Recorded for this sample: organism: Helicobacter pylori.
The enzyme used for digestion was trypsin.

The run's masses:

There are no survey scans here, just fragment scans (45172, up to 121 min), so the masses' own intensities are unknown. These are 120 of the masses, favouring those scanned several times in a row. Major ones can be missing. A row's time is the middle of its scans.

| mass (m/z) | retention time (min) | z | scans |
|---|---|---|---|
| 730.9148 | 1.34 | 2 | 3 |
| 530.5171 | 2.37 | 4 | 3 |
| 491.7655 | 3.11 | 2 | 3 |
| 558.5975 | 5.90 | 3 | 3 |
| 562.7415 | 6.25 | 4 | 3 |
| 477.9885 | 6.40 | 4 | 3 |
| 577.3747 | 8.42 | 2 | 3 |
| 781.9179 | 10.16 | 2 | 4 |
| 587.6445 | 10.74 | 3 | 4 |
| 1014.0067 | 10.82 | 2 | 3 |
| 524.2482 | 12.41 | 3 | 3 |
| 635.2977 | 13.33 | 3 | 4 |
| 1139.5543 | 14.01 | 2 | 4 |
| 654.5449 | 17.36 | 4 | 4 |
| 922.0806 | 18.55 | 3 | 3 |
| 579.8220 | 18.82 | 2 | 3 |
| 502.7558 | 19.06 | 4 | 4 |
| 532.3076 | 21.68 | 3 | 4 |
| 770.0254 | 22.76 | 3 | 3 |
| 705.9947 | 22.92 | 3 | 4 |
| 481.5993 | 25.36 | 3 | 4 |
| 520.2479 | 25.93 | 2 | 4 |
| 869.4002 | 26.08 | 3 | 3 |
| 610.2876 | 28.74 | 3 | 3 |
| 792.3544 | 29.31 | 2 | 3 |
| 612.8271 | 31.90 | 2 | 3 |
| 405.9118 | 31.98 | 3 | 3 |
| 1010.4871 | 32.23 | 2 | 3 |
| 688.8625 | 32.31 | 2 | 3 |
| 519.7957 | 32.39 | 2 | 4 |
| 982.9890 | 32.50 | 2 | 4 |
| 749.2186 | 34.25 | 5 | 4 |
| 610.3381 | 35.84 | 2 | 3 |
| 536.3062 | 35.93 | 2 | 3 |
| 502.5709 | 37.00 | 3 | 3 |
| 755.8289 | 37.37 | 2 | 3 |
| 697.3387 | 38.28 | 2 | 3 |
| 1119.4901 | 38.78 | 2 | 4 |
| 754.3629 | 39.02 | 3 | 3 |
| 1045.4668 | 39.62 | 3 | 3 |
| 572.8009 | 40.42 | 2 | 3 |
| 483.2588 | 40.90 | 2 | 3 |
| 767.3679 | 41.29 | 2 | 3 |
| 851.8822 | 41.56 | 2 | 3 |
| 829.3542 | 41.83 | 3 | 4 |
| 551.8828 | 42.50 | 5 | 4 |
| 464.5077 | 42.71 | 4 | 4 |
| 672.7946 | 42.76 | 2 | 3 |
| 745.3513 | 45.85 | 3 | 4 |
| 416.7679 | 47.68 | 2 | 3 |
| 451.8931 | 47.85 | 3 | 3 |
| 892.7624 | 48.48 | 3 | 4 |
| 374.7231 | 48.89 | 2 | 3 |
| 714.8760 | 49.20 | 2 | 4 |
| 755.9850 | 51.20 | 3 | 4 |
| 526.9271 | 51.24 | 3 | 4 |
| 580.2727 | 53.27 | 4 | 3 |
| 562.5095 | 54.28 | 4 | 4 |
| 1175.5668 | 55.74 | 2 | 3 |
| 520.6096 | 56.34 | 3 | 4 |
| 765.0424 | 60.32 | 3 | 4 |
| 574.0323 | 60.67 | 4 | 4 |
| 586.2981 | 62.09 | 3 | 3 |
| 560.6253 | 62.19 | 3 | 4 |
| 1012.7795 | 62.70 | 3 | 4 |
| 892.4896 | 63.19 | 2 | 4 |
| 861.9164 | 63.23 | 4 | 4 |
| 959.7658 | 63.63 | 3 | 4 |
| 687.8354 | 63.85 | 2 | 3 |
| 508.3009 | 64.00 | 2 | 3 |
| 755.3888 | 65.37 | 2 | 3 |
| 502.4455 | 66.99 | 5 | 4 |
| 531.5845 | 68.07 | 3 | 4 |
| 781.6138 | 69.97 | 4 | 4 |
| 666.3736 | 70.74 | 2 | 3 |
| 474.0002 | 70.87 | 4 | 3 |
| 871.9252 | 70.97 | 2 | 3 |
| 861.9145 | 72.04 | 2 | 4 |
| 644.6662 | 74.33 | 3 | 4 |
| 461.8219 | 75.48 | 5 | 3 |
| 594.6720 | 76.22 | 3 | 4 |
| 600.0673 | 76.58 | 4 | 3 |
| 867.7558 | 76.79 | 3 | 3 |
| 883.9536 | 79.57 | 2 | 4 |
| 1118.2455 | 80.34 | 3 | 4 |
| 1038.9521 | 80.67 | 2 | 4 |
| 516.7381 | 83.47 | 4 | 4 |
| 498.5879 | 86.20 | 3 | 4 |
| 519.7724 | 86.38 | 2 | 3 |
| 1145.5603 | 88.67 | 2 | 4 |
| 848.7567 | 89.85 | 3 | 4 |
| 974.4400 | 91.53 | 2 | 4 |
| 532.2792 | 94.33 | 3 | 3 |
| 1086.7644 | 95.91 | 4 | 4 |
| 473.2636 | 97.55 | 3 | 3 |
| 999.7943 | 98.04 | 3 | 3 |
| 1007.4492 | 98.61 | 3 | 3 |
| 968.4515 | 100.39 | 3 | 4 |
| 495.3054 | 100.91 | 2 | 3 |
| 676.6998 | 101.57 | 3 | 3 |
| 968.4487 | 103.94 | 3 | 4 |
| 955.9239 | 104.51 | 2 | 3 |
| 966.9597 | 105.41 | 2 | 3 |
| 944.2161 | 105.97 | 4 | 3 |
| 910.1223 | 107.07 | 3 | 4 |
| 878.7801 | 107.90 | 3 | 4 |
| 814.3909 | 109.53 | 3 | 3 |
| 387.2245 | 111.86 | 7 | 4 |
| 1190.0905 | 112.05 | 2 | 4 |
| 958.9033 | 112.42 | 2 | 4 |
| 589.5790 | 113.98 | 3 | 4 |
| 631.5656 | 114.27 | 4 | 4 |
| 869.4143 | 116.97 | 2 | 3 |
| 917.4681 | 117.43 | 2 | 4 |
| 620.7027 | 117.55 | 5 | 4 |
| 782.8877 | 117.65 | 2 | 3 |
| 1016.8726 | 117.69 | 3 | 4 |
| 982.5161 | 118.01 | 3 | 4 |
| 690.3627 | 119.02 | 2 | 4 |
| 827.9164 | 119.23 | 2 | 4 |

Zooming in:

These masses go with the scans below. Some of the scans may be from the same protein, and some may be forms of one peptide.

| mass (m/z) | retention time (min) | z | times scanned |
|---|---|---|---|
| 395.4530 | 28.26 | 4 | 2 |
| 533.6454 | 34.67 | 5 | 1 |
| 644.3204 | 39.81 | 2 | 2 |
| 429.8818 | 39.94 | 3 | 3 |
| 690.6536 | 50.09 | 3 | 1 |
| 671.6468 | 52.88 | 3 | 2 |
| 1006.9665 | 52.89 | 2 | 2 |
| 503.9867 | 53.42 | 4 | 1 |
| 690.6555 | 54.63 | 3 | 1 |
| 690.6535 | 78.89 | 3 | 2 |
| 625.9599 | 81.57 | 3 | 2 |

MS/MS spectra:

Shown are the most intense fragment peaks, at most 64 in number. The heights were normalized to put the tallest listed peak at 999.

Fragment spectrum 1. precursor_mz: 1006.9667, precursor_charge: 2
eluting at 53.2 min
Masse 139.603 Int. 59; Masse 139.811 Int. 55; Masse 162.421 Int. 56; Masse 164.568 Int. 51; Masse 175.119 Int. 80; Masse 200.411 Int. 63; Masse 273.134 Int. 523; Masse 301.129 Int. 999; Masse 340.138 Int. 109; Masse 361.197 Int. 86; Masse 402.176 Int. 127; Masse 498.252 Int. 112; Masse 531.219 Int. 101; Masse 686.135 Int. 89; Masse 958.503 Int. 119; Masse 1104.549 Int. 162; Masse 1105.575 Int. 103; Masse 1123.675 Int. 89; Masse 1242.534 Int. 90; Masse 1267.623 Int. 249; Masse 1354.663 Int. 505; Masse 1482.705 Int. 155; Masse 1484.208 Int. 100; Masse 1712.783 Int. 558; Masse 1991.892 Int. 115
What each peak is: y1 +R 175.119, y2 +W 361.197, y3 +H 498.252, y9 1104.549, y10 +Y 1267.623, y11 +S 1354.663, y12 +Q 1482.705, y14 +TE 1712.783, b2 +HY 301.129, b3 +T 402.176, b4 +E 531.219, a2 273.134
Peptide candidates:
#1 HYTEQSYFTTSVAHWR (0.99)
Protein: 4Fe-4S binding protein (HG562_05380, A0AAE7TRJ9)

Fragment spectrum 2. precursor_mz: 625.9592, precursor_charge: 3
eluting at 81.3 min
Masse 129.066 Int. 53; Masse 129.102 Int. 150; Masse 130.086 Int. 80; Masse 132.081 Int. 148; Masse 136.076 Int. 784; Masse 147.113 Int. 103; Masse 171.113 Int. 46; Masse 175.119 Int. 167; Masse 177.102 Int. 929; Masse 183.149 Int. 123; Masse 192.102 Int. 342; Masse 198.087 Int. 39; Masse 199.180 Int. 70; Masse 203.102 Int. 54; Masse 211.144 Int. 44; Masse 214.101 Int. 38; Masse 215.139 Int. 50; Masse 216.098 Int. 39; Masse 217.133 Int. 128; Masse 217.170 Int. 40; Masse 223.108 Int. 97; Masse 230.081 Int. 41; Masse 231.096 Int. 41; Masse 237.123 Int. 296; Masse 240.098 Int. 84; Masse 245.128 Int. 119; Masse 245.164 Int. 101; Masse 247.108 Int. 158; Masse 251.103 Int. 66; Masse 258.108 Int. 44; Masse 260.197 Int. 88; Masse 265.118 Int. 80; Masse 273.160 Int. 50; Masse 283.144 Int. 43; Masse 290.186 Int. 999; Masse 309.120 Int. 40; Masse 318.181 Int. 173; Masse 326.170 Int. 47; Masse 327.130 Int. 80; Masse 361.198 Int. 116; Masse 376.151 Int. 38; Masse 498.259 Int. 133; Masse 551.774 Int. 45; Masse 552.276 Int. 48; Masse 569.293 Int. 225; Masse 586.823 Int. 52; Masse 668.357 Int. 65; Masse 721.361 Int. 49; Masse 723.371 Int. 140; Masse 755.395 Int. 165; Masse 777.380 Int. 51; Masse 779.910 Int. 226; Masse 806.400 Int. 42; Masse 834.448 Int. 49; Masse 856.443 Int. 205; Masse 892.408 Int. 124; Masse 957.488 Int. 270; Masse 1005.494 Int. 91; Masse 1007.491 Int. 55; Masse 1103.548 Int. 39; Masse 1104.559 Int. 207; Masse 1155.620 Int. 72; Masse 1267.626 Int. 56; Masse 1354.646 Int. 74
Relative to scan 1, the neutral mass is about 137.06 Da lighter. Shared peaks include that scan's y1, y2, y3, y9, y10 and y11. Shifted by that mass: that scan's b3 to 265.118 (b2 here).
What each peak is: y1 +R 175.119, y2 +W 361.198, y3 +H 498.259, y4 +A 569.293, y5 +V 668.357, y6 +S 755.395, y7 +T 856.443, y8 +T 957.488, y9 +F 1104.559, y10 +Y 1267.626, y11 +S 1354.646, b2 +YT 265.118, y4-NH3 552.276, y5-NH3^2 326.170, b2-H2O 247.108, b3-H2O 376.151, a2 237.123, Y immonium 136.076
Peptide candidates:
#1 YTEQSYFTTSVAHWR (0.99)
Protein: 4Fe-4S binding protein (HG562_05380, A0AAE7TRJ9)

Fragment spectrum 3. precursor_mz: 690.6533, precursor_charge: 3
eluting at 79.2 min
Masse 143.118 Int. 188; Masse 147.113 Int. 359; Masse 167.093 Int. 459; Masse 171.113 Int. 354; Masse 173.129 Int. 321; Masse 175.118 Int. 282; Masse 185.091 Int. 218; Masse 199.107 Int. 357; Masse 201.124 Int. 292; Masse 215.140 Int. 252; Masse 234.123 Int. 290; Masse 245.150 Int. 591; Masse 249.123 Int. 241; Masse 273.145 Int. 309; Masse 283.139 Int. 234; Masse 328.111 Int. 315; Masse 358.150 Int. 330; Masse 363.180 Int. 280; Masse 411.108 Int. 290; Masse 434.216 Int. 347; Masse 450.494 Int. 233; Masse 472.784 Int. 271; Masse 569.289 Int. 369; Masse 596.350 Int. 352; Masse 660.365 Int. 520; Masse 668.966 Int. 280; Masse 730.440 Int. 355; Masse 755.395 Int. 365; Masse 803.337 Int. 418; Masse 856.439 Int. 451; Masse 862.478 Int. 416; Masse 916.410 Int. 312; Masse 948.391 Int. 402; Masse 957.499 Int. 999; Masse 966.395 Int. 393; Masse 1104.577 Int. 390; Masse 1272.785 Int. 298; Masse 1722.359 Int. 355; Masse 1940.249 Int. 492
Relative to scan 2, the neutral mass is about 194.08 Da heavier. The peaks in common include that scan's y1, y4, y6, y7, y8 and y9.
What each peak is: y1 +R 175.118, y4 +AHW 569.289, y6 +SV 755.395, y7 +T 856.439, y8 +T 957.499, y9 +F 1104.577, b2 +H[Carbamidomethyl]Y 358.150, b6 803.337, b7 +Y 966.395, b7-H2O 948.391, a1 167.093
Peptide candidates:
#1 H[Carbamidomethyl]YTEQSYFTTSVAHWR (0.55)
#2 [Carbamidomethyl]-HYTEQSYFTTSVAHWR (0.15)
The site of the modification is ambiguous.
Protein: 4Fe-4S binding protein (HG562_05380, A0AAE7TRJ9), if the peptide is right

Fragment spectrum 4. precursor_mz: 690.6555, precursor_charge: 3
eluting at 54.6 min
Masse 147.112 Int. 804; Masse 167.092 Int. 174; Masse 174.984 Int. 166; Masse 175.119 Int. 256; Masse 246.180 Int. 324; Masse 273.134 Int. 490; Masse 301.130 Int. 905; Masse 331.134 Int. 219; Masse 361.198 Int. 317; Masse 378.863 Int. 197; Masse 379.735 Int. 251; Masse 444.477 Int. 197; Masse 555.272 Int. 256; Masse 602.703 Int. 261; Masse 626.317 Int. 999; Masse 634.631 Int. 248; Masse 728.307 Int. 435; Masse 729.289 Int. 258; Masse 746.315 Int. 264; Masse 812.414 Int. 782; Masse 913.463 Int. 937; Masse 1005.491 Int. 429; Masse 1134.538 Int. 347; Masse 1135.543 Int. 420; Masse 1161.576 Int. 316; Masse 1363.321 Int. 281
Against scan 1, this peptide measures about 57.03 Da heavier. Shared peaks include that scan's b2, y1 and y2. Shifted by that mass: that scan's y3 to 555.272, y9 to 1161.576.
What each peak is: y1 +R 175.119, y2 +W 361.198, y3 +H[Carbamidomethyl] 555.272, y4 +A 626.317, y6 +SV 812.414, y7 +T 913.463, y9 +FT 1161.576, b2 +HY 301.130, b6 746.315, b6-H2O 728.307, b6-NH3 729.289, a2 273.134
Peptide candidates:
#1 HYTEQSYFTTSVAH[Carbamidomethyl]WR (0.90)
Protein: 4Fe-4S binding protein (HG562_05380, A0AAE7TRJ9)

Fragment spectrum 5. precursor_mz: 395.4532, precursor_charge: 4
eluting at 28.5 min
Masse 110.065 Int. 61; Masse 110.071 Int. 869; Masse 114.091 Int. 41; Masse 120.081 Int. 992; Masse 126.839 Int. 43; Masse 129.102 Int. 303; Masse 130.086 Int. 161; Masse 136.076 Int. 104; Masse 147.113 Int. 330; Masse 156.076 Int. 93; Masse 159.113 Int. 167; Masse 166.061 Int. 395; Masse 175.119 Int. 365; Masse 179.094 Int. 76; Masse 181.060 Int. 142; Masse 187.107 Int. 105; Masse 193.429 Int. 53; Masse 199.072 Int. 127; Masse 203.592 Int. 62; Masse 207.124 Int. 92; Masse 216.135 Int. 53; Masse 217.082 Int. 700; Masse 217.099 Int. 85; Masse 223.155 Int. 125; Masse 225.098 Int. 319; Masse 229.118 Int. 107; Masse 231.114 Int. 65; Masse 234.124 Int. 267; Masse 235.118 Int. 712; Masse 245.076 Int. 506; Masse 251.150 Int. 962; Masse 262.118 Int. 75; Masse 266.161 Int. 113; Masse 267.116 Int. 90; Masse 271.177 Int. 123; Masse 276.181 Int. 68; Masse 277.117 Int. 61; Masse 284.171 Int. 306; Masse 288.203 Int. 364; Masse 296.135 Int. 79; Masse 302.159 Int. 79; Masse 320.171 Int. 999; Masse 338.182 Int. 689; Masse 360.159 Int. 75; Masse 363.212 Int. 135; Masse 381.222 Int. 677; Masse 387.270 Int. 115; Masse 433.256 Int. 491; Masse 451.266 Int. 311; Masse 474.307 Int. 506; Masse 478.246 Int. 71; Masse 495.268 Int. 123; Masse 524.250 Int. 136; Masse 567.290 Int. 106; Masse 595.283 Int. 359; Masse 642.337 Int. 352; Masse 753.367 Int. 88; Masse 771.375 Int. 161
What each peak is: y1 +K 147.113, y2 +H 284.171, y3 +P 381.222, y4 +N 495.268, y5 +F 642.337, y6 +E 771.375, b2 +IH 251.150, b3 +S 338.182, b4 +I 451.266, y1-H2O 129.102, y1-NH3 130.086, y2-H2O 266.161, y3-H2O 363.212, y4-NH3 478.246, y6-H2O 753.367, b3-H2O 320.171, b4-H2O 433.256, a2 223.155, int(PH-CO) 207.124, int(DE-CO) 217.082, int(HS) 225.098, int(LD) 229.118, int(FN-CO) 234.124, int(PH) 235.118, int(DE) 245.076, int(FN) 262.118, int(EF) 277.117, H immonium 110.071, F immonium 120.081
Peptide candidates:
#1 IHSILDEEFNPHK (0.99)
Protein: Motility protein B (motB, Q9ZL29)

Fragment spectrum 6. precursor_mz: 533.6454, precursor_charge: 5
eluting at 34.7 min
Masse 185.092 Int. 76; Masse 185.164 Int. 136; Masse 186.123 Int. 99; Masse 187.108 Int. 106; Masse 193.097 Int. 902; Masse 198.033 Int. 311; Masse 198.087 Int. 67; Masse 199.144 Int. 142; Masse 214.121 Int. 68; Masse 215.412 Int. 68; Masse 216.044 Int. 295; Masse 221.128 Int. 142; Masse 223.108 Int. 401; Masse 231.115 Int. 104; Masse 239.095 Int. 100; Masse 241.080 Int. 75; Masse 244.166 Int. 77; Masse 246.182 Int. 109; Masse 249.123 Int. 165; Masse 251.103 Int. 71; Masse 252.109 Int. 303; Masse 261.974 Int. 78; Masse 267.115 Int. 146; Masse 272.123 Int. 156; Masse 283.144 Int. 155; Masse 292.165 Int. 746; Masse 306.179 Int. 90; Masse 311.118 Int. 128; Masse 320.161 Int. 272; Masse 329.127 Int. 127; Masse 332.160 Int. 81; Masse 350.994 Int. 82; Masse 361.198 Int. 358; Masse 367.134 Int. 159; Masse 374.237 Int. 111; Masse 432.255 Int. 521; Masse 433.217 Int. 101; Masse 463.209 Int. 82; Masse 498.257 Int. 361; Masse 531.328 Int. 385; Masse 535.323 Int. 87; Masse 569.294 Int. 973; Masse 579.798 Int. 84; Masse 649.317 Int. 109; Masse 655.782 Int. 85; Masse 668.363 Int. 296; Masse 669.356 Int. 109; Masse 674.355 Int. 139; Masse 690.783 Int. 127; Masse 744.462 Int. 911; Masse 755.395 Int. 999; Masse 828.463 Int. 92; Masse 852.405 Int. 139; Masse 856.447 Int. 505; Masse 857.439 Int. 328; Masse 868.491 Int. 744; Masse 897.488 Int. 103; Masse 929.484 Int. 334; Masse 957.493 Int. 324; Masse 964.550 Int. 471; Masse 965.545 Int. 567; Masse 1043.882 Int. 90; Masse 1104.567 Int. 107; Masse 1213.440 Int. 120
Relative to scan 1, the neutral mass is about 651.27 Da heavier. The peaks in common include that scan's y2, y3 and y9.
What each peak is: y2 +WR 361.198, y3 +H 498.257, y4 +A 569.294, y5 +V 668.363, y6 +S 755.395, y7 +T 856.447, y8 +T 957.493, y9 +F 1104.567, b2 +HN 252.109, b3 +D 367.134, b10^2 655.782, b11-NH3^2 690.783
Peptide candidates:
#1 HNDERHYTEQSYFTTSVAHWR (0.99)
Protein: 4Fe-4S binding protein (HG562_05380, A0AAE7TRJ9)

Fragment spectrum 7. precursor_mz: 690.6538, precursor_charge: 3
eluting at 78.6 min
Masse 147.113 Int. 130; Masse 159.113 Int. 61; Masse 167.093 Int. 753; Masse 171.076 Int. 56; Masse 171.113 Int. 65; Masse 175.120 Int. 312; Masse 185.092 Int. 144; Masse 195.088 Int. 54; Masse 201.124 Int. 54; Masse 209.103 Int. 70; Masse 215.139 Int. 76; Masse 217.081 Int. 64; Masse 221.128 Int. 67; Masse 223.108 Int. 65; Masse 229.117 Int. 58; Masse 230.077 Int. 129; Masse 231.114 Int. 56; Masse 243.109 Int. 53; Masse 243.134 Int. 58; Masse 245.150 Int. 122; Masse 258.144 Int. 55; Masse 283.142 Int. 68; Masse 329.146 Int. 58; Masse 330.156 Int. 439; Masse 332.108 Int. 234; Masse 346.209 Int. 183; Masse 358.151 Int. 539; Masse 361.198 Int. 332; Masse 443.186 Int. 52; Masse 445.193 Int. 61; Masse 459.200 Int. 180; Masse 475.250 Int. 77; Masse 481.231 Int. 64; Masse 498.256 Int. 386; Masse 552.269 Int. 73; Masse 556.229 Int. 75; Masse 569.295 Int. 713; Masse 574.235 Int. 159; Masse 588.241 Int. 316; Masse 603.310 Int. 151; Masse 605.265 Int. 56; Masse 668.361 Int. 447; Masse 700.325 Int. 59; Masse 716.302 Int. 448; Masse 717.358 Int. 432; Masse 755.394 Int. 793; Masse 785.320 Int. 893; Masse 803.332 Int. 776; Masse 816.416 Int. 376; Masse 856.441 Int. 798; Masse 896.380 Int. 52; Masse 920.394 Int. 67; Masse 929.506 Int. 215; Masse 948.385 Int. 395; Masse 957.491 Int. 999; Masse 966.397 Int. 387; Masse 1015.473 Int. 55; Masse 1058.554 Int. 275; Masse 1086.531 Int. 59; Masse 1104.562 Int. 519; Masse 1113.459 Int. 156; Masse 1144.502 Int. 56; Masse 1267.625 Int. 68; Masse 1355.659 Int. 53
Compared with scan 1, this peptide measures about 57.02 Da heavier. Recurring here: that scan's y1, y2, y3, y9 and y10. Moved by the same mass: scan 1's b2 to 358.151, b3 to 459.200, b4 to 588.241.
What each peak is: y1 +R 175.120, y2 +W 361.198, y3 +H 498.256, y4 +A 569.295, y5 +V 668.361, y6 +S 755.394, y7 +T 856.441, y8 +T 957.491, y9 +F 1104.562, y10 +Y 1267.625, b2 +H[Carbamidomethyl]Y 358.151, b3 +T 459.200, b4 +E 588.241, b5 +Q 716.302, b6 +S 803.332, b7 +Y 966.397, b8 +F 1113.459, y3-NH3 481.231, y4-NH3 552.269, b6-H2O 785.320, b7-H2O 948.385, a1 167.093, a2 330.156, int(VA) 171.113, int(AH) 209.103, int(SVA) 258.144
Peptide candidates:
#1 H[Carbamidomethyl]YTEQSYFTTSVAHWR (0.50)
#2 [Carbamidomethyl]-HYTEQSYFTTSVAHWR (0.40)
The site of the modification is ambiguous.
Protein: 4Fe-4S binding protein (HG562_05380, A0AAE7TRJ9)

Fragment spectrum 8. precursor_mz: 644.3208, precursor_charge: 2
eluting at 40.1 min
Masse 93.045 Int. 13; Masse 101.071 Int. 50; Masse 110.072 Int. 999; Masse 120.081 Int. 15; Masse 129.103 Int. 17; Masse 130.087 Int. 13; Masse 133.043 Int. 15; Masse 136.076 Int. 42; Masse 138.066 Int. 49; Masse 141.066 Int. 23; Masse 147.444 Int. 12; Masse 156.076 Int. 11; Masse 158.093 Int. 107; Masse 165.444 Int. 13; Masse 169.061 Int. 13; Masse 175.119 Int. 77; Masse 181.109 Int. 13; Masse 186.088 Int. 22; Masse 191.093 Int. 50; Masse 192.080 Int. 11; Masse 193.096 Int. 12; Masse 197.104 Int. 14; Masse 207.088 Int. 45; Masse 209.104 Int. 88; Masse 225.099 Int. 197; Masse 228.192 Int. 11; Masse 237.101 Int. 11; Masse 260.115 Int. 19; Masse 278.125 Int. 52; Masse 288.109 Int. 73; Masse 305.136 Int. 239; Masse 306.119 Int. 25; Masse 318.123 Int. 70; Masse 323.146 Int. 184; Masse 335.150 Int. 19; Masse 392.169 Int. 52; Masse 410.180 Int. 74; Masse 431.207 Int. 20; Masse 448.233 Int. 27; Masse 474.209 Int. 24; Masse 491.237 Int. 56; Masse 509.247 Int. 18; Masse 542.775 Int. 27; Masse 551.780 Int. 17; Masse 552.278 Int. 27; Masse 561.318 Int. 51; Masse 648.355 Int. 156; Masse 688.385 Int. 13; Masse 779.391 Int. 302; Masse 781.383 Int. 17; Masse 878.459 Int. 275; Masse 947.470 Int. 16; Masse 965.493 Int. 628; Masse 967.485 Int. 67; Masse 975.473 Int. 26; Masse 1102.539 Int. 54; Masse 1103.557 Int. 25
What each peak is: y1 +R 175.119, y2 +C[Carbamidomethyl] 335.150, y3 +L 448.233, y4 +L 561.318, y5 +S 648.355, y6 +M 779.391, y7 +V 878.459, y8 +S 965.493, y9^2 +H 551.780, b2 +NA 186.088, b3 +H 323.146, b4 +S 410.180, b5 +V 509.247, y2-NH3 318.123, y3-NH3 431.207, y9-H2O^2 542.775, b2-NH3 169.061, b3-H2O 305.136, b3-NH3 306.119, b4-H2O 392.169, b5-H2O 491.237, a2 158.093, int(AH-CO) 181.109, int(HS-CO) 197.104, int(HS-H2O) 207.088, int(AH) 209.104, int(HS) 225.099, H immonium 110.072, C(cam) immonium 133.043
Peptide candidates:
#1 NAHSVMSLLC[Carbamidomethyl]R (0.99)
Protein: Large ribosomal subunit protein bL35 (rpmI, P66269)

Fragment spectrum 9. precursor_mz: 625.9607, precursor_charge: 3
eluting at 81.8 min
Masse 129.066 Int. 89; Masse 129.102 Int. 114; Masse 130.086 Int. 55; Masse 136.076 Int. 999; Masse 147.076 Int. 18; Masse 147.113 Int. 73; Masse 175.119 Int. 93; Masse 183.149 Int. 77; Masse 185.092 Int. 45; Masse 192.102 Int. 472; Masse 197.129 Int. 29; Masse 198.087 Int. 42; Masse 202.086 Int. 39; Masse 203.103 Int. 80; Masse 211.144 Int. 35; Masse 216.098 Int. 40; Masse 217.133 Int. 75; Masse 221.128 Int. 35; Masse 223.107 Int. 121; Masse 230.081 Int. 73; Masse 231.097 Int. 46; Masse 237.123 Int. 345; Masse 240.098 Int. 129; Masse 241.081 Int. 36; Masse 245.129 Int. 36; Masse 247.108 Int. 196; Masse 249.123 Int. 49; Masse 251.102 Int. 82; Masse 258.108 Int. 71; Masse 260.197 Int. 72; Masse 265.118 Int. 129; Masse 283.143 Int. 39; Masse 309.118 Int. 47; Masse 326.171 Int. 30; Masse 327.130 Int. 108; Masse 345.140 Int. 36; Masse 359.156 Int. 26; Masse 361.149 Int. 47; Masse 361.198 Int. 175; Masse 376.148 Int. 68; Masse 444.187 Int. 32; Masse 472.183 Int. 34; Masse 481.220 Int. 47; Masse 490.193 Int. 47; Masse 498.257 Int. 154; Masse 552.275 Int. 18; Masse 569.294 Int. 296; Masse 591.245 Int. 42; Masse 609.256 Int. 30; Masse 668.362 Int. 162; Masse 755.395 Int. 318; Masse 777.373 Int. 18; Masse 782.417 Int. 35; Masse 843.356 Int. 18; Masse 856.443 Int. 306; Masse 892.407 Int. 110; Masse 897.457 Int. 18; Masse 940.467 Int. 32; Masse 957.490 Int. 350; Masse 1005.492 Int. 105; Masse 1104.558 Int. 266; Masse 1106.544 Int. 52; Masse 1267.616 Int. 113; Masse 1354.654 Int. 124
Same precursor as scan 2. Shared peaks include that scan's y4, y5, y6, y7, y8, y9, y10 and y11.
What each peak is: y1 +R 175.119, y2 +W 361.198, y3 +H 498.257, y4 +A 569.294, y5 +V 668.362, y6 +S 755.395, y7 +T 856.443, y8 +T 957.490, y9 +F 1104.558, y10 +Y 1267.616, y11 +S 1354.654, b2 +YT 265.118, b5 +EQS 609.256, y5-NH3^2 326.171, y8-NH3 940.467, b2-H2O 247.108, b3-H2O 376.148, b5-H2O 591.245, a2 237.123, int(TT-H2O) 185.092, int(QS-H2O) 198.087, int(TT) 203.103, int(QS) 216.098, int(FT-CO) 221.128, int(SY-CO) 223.107, int(TE) 231.097, int(EQ-H2O) 240.098, int(FT) 249.123, int(SY) 251.102, int(EQ) 258.108, int(EQS-H2O) 327.130, int(EQS) 345.140, int(TEQ) 359.156, Y immonium 136.076
Peptide candidates:
#1 YTEQSYFTTSVAHWR (0.99)
Protein: 4Fe-4S binding protein (HG562_05380, A0AAE7TRJ9)

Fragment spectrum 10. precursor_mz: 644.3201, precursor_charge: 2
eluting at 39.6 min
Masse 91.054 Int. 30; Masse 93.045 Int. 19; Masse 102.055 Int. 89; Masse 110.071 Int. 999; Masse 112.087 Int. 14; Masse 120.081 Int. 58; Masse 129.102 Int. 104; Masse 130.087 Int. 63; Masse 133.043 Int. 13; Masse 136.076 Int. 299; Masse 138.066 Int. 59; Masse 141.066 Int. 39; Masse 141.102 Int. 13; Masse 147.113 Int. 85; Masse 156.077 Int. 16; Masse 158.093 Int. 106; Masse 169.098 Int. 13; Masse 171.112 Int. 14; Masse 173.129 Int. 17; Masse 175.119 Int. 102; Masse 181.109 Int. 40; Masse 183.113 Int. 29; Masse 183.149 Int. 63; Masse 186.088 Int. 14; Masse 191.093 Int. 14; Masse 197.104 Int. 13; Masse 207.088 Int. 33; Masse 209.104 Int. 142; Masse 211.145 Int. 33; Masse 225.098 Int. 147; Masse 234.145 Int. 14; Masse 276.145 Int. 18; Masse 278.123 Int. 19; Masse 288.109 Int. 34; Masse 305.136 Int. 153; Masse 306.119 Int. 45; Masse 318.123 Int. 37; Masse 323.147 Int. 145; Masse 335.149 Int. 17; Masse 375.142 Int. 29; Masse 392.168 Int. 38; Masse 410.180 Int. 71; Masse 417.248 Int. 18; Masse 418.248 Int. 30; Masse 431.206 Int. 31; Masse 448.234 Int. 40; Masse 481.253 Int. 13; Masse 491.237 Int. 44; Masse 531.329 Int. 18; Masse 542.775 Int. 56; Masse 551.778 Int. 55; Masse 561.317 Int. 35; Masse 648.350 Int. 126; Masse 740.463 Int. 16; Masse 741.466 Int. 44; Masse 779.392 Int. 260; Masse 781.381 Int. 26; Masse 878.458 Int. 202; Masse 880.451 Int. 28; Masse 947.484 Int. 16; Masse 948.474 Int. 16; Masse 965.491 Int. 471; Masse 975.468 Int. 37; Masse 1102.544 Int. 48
Same precursor as scan 8. Recurring here: scan 8's y2, y3, y4, y5, y6, y7, y8 and y9^2.
What each peak is: y1 +R 175.119, y2 +C[Carbamidomethyl] 335.149, y3 +L 448.234, y4 +L 561.317, y5 +S 648.350, y6 +M 779.392, y7 +V 878.458, y8 +S 965.491, y9 +H 1102.544, y9^2 551.778, b2 +NA 186.088, b3 +H 323.147, b4 +S 410.180, y2-NH3 318.123, y3-NH3 431.206, y8-H2O 947.484, y9-H2O^2 542.775, b3-H2O 305.136, b3-NH3 306.119, b4-H2O 392.168, b5-H2O 491.237, a2 158.093, int(AH-CO) 181.109, int(HS-CO) 197.104, int(HS-H2O) 207.088, int(AH) 209.104, int(HS) 225.098, H immonium 110.071, R-NH3 immonium 112.087, C(cam) immonium 133.043
Peptide candidates:
#1 NAHSVMSLLC[Carbamidomethyl]R (0.99)
Protein: Large ribosomal subunit protein bL35 (rpmI, P66269)

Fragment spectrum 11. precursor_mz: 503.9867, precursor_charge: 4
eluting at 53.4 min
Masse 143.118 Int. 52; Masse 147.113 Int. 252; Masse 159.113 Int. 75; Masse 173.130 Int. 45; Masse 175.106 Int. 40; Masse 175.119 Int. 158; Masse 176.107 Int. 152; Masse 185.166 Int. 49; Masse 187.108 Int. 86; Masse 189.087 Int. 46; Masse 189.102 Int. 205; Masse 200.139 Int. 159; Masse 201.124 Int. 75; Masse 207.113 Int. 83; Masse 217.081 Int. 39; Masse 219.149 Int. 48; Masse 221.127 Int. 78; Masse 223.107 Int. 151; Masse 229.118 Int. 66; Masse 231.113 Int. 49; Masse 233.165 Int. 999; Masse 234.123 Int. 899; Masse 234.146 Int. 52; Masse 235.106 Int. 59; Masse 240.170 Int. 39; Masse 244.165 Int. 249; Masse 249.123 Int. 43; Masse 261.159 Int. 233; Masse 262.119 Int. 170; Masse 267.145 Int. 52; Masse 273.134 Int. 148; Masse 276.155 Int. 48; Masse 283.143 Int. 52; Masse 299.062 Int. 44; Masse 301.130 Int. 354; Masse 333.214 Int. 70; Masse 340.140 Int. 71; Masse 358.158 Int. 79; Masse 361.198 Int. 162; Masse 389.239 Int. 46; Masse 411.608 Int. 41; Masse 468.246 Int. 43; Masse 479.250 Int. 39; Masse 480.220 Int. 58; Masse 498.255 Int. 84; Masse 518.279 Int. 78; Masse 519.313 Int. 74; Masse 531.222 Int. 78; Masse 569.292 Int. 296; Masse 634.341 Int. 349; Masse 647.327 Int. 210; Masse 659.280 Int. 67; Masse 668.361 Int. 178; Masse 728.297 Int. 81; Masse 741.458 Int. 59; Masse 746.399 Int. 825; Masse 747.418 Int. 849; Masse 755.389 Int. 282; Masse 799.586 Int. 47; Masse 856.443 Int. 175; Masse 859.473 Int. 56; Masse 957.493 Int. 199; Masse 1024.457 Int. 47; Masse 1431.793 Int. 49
Same neutral mass as scan 1, in a different charge state and at about the same time. Shared peaks include scan 1's b2, b4, y1, y2 and y3.
What each peak is: y1 +R 175.119, y2 +W 361.198, y3 +H 498.255, y4 +A 569.292, y5 +V 668.361, y6 +S 755.389, y7 +T 856.443, y8 +T 957.493, y8^2 479.250, b2 +HY 301.130, b4 +TE 531.222, b5 +Q 659.280, b6-H2O 728.297, a2 273.134
Peptide candidates:
#1 HYTEQSYFTTSVAHWR (0.99)
Protein: 4Fe-4S binding protein (HG562_05380, A0AAE7TRJ9)

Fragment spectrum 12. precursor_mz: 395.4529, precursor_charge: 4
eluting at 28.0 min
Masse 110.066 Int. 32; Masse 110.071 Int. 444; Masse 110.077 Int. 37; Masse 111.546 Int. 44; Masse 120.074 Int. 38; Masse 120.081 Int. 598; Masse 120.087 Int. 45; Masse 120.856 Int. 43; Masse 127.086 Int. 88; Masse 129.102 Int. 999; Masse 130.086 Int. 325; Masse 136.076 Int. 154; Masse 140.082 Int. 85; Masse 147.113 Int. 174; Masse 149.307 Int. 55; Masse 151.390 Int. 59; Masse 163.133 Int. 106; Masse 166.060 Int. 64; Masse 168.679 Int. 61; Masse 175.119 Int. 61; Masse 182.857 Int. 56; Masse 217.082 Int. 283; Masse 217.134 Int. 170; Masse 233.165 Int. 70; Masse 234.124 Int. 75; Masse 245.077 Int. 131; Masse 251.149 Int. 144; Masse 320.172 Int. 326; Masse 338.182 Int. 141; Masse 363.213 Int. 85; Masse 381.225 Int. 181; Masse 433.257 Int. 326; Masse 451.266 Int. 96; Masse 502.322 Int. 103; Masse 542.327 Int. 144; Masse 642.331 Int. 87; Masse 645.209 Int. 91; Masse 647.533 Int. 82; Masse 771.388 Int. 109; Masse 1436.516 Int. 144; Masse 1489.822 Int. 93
The same precursor as scan 5. Recurring here: that scan's b2, b3, b4, y1, y3, y5 and y6.
What each peak is: y1 +K 147.113, y3 +PH 381.225, y5 +FN 642.331, y6 +E 771.388, b2 +IH 251.149, b3 +S 338.182, b4 +I 451.266, y1-H2O 129.102, y1-NH3 130.086, y3-H2O 363.213, b3-H2O 320.172, b4-H2O 433.257, b4-H2O^2 217.134, int(DE-CO) 217.082, int(DE) 245.077, H immonium 110.071, F immonium 120.081
Peptide candidates:
#1 IHSILDEEFNPHK (0.99)
Protein: Motility protein B (motB, Q9ZL29)

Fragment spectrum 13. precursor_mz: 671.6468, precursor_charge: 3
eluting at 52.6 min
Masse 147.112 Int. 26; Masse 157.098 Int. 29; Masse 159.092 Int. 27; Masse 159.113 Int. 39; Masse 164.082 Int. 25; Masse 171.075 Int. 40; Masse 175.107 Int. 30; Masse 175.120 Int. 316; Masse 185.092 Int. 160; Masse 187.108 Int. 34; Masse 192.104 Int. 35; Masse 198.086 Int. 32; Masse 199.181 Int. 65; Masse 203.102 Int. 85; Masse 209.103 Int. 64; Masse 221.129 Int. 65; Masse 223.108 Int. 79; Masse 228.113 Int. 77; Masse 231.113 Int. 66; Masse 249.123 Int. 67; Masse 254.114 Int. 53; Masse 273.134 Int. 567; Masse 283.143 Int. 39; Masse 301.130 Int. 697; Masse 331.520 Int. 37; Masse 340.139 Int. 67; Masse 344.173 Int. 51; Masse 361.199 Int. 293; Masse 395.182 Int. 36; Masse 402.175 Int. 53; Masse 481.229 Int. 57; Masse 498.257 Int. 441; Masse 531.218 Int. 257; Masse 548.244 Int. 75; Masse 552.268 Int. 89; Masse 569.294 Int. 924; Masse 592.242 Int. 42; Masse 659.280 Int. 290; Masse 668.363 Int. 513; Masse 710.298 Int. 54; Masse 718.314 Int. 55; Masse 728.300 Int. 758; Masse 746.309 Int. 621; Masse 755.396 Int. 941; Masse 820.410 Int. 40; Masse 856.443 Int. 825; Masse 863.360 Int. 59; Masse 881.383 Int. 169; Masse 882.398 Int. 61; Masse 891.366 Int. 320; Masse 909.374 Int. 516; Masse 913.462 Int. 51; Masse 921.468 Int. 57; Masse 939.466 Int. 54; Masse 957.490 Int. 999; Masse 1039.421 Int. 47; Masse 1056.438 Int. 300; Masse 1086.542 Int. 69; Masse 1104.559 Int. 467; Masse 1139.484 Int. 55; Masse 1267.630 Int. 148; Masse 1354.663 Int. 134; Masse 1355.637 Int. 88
The same neutral mass as scan 1, in a different charge state. Shared peaks include that scan's b3, b4, y1, y2, y3, y9, y10 and y11.
What each peak is: y1 +R 175.120, y2 +W 361.199, y3 +H 498.257, y4 +A 569.294, y5 +V 668.363, y6 +S 755.396, y7 +T 856.443, y8 +T 957.490, y9 +F 1104.559, y10 +Y 1267.630, y11 +S 1354.663, b2 +HY 301.130, b3 +T 402.175, b4 +E 531.218, b5 +Q 659.280, b6 +S 746.309, b7 +Y 909.374, b8 +F 1056.438, y2-NH3 344.173, y3-NH3 481.229, y4-NH3 552.268, y9-H2O 1086.542, b6-H2O 728.300, b7-H2O 891.366, b8-NH3 1039.421, b9-H2O 1139.484, a2 273.134, a6 718.314, a7 881.383, int(SV-CO) 159.113, int(TT-CO) 175.107, int(TT-H2O) 185.092, int(SV) 187.108, int(TT) 203.102, int(AH) 209.103, int(FT-CO) 221.129, int(FT-H2O) 231.113, int(FT) 249.123, int(AHW) 395.182, W immonium 159.092
Peptide candidates:
#1 HYTEQSYFTTSVAHWR (0.99)
Protein: 4Fe-4S binding protein (HG562_05380, A0AAE7TRJ9)

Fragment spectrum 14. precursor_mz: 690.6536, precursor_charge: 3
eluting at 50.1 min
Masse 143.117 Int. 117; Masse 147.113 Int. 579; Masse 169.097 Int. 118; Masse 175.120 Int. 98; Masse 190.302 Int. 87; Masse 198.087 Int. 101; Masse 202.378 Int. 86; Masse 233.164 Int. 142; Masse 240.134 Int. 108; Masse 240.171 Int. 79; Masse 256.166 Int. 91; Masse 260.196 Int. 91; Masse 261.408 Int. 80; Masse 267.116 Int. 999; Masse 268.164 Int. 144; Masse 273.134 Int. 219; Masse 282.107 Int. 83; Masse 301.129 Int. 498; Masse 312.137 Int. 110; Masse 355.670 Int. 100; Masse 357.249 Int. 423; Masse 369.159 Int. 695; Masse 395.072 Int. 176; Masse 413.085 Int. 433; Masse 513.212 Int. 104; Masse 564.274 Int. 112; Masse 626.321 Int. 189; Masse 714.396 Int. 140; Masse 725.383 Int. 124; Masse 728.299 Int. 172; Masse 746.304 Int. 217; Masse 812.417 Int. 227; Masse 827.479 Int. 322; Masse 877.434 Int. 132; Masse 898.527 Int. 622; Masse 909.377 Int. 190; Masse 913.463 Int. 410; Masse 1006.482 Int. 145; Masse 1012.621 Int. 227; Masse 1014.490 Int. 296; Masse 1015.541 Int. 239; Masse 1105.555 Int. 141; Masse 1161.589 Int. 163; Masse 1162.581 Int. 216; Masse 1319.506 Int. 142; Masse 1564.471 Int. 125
Same precursor as scan 4, but 5 min earlier. Recurring here: scan 4's b2, b6, y1, y4, y6, y7 and y9.
What each peak is: y1 +R 175.120, y4 +AH[Carbamidomethyl]W 626.321, y5 +V 725.383, y6 +S 812.417, y7 +T 913.463, y9 +FT 1161.589, b2 +HY 301.129, b6 746.304, b7 +Y 909.377, b4-H2O 513.212, b6-H2O 728.299, a2 273.134
Peptide candidates:
#1 HYTEQSYFTTSVAH[Carbamidomethyl]WR (0.70)
Protein: 4Fe-4S binding protein (HG562_05380, A0AAE7TRJ9), if the peptide is right

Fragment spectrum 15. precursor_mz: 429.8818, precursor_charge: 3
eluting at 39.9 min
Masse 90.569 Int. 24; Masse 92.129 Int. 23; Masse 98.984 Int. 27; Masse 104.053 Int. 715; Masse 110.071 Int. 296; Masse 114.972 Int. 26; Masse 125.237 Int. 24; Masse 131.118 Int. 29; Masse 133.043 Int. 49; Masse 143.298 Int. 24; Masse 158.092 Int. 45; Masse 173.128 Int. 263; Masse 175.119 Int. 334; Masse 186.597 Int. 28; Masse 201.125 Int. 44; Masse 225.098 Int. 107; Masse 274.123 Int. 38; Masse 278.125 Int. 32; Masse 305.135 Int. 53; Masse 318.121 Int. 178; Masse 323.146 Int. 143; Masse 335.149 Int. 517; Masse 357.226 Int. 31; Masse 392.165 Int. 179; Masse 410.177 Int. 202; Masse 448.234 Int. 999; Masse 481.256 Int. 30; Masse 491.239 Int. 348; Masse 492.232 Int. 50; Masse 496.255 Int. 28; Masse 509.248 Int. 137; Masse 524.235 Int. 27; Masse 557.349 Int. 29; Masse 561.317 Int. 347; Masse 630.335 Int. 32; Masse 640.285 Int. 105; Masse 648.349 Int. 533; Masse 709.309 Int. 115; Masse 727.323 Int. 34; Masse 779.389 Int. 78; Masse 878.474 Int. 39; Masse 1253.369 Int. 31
Same neutral mass as scan 10, in a different charge state and at about the same time. Recurring here: scan 10's b3, b4, y1, y2, y3, y4, y5 and y6.
What each peak is: y1 +R 175.119, y2 +C[Carbamidomethyl] 335.149, y3 +L 448.234, y4 +L 561.317, y5 +S 648.349, y6 +M 779.389, b3 +NAH 323.146, b4 +S 410.177, b5 +V 509.248, b6 +M 640.285, b7 +S 727.323, y2-NH3 318.121, y5-H2O 630.335, b3-H2O 305.135, b4-H2O 392.165, b5-H2O 491.239, b7-H2O 709.309, a2 158.092, int(SL-CO) 173.128, int(SL) 201.125, int(HS) 225.098, int(LC[Carbamidomethyl]) 274.123, M immonium 104.053, H immonium 110.071, C(cam) immonium 133.043
Peptide candidates:
#1 NAHSVMSLLC[Carbamidomethyl]R (0.99)
Protein: Large ribosomal subunit protein bL35 (rpmI, P66269)

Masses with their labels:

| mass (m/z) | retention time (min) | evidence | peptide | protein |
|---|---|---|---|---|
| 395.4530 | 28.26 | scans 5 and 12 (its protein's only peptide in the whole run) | IHSILDEEFNPHK | motB (rests on one peptide) |
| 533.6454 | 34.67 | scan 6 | HNDERHYTEQSYFTTSVAHWR | 4Fe-4S binding protein (A0AAE7TRJ9) |
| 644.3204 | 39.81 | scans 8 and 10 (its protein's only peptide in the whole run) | NAHSVMSLLC[Carbamidomethyl]R | rpmI (rests on one peptide) |
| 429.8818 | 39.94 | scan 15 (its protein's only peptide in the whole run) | NAHSVMSLLC[Carbamidomethyl]R | rpmI (rests on one peptide) |
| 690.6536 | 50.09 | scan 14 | HYTEQSYFTTSVAH[Carbamidomethyl]WR (uncertain) | 4Fe-4S binding protein (A0AAE7TRJ9), if the peptide is right |
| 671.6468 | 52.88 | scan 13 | HYTEQSYFTTSVAHWR | 4Fe-4S binding protein (A0AAE7TRJ9) |
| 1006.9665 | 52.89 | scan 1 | HYTEQSYFTTSVAHWR | 4Fe-4S binding protein (A0AAE7TRJ9) |
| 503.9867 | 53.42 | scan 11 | HYTEQSYFTTSVAHWR | 4Fe-4S binding protein (A0AAE7TRJ9) |
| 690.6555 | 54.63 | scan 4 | HYTEQSYFTTSVAH[Carbamidomethyl]WR | 4Fe-4S binding protein (A0AAE7TRJ9) |
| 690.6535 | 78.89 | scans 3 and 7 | H[Carbamidomethyl]YTEQSYFTTSVAHWR (uncertain) | 4Fe-4S binding protein (A0AAE7TRJ9), if the peptide is right |
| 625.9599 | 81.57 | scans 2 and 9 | YTEQSYFTTSVAHWR | 4Fe-4S binding protein (A0AAE7TRJ9) |

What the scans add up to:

- Scans 1, 2, 4, 6, 7, 9, 11 and 13: 3 peptides of 4Fe-4S binding protein (HG562_05380, A0AAE7TRJ9). These scans cover residues 27-47 of its 130 residues. Scans 3 and 14 may belong here too.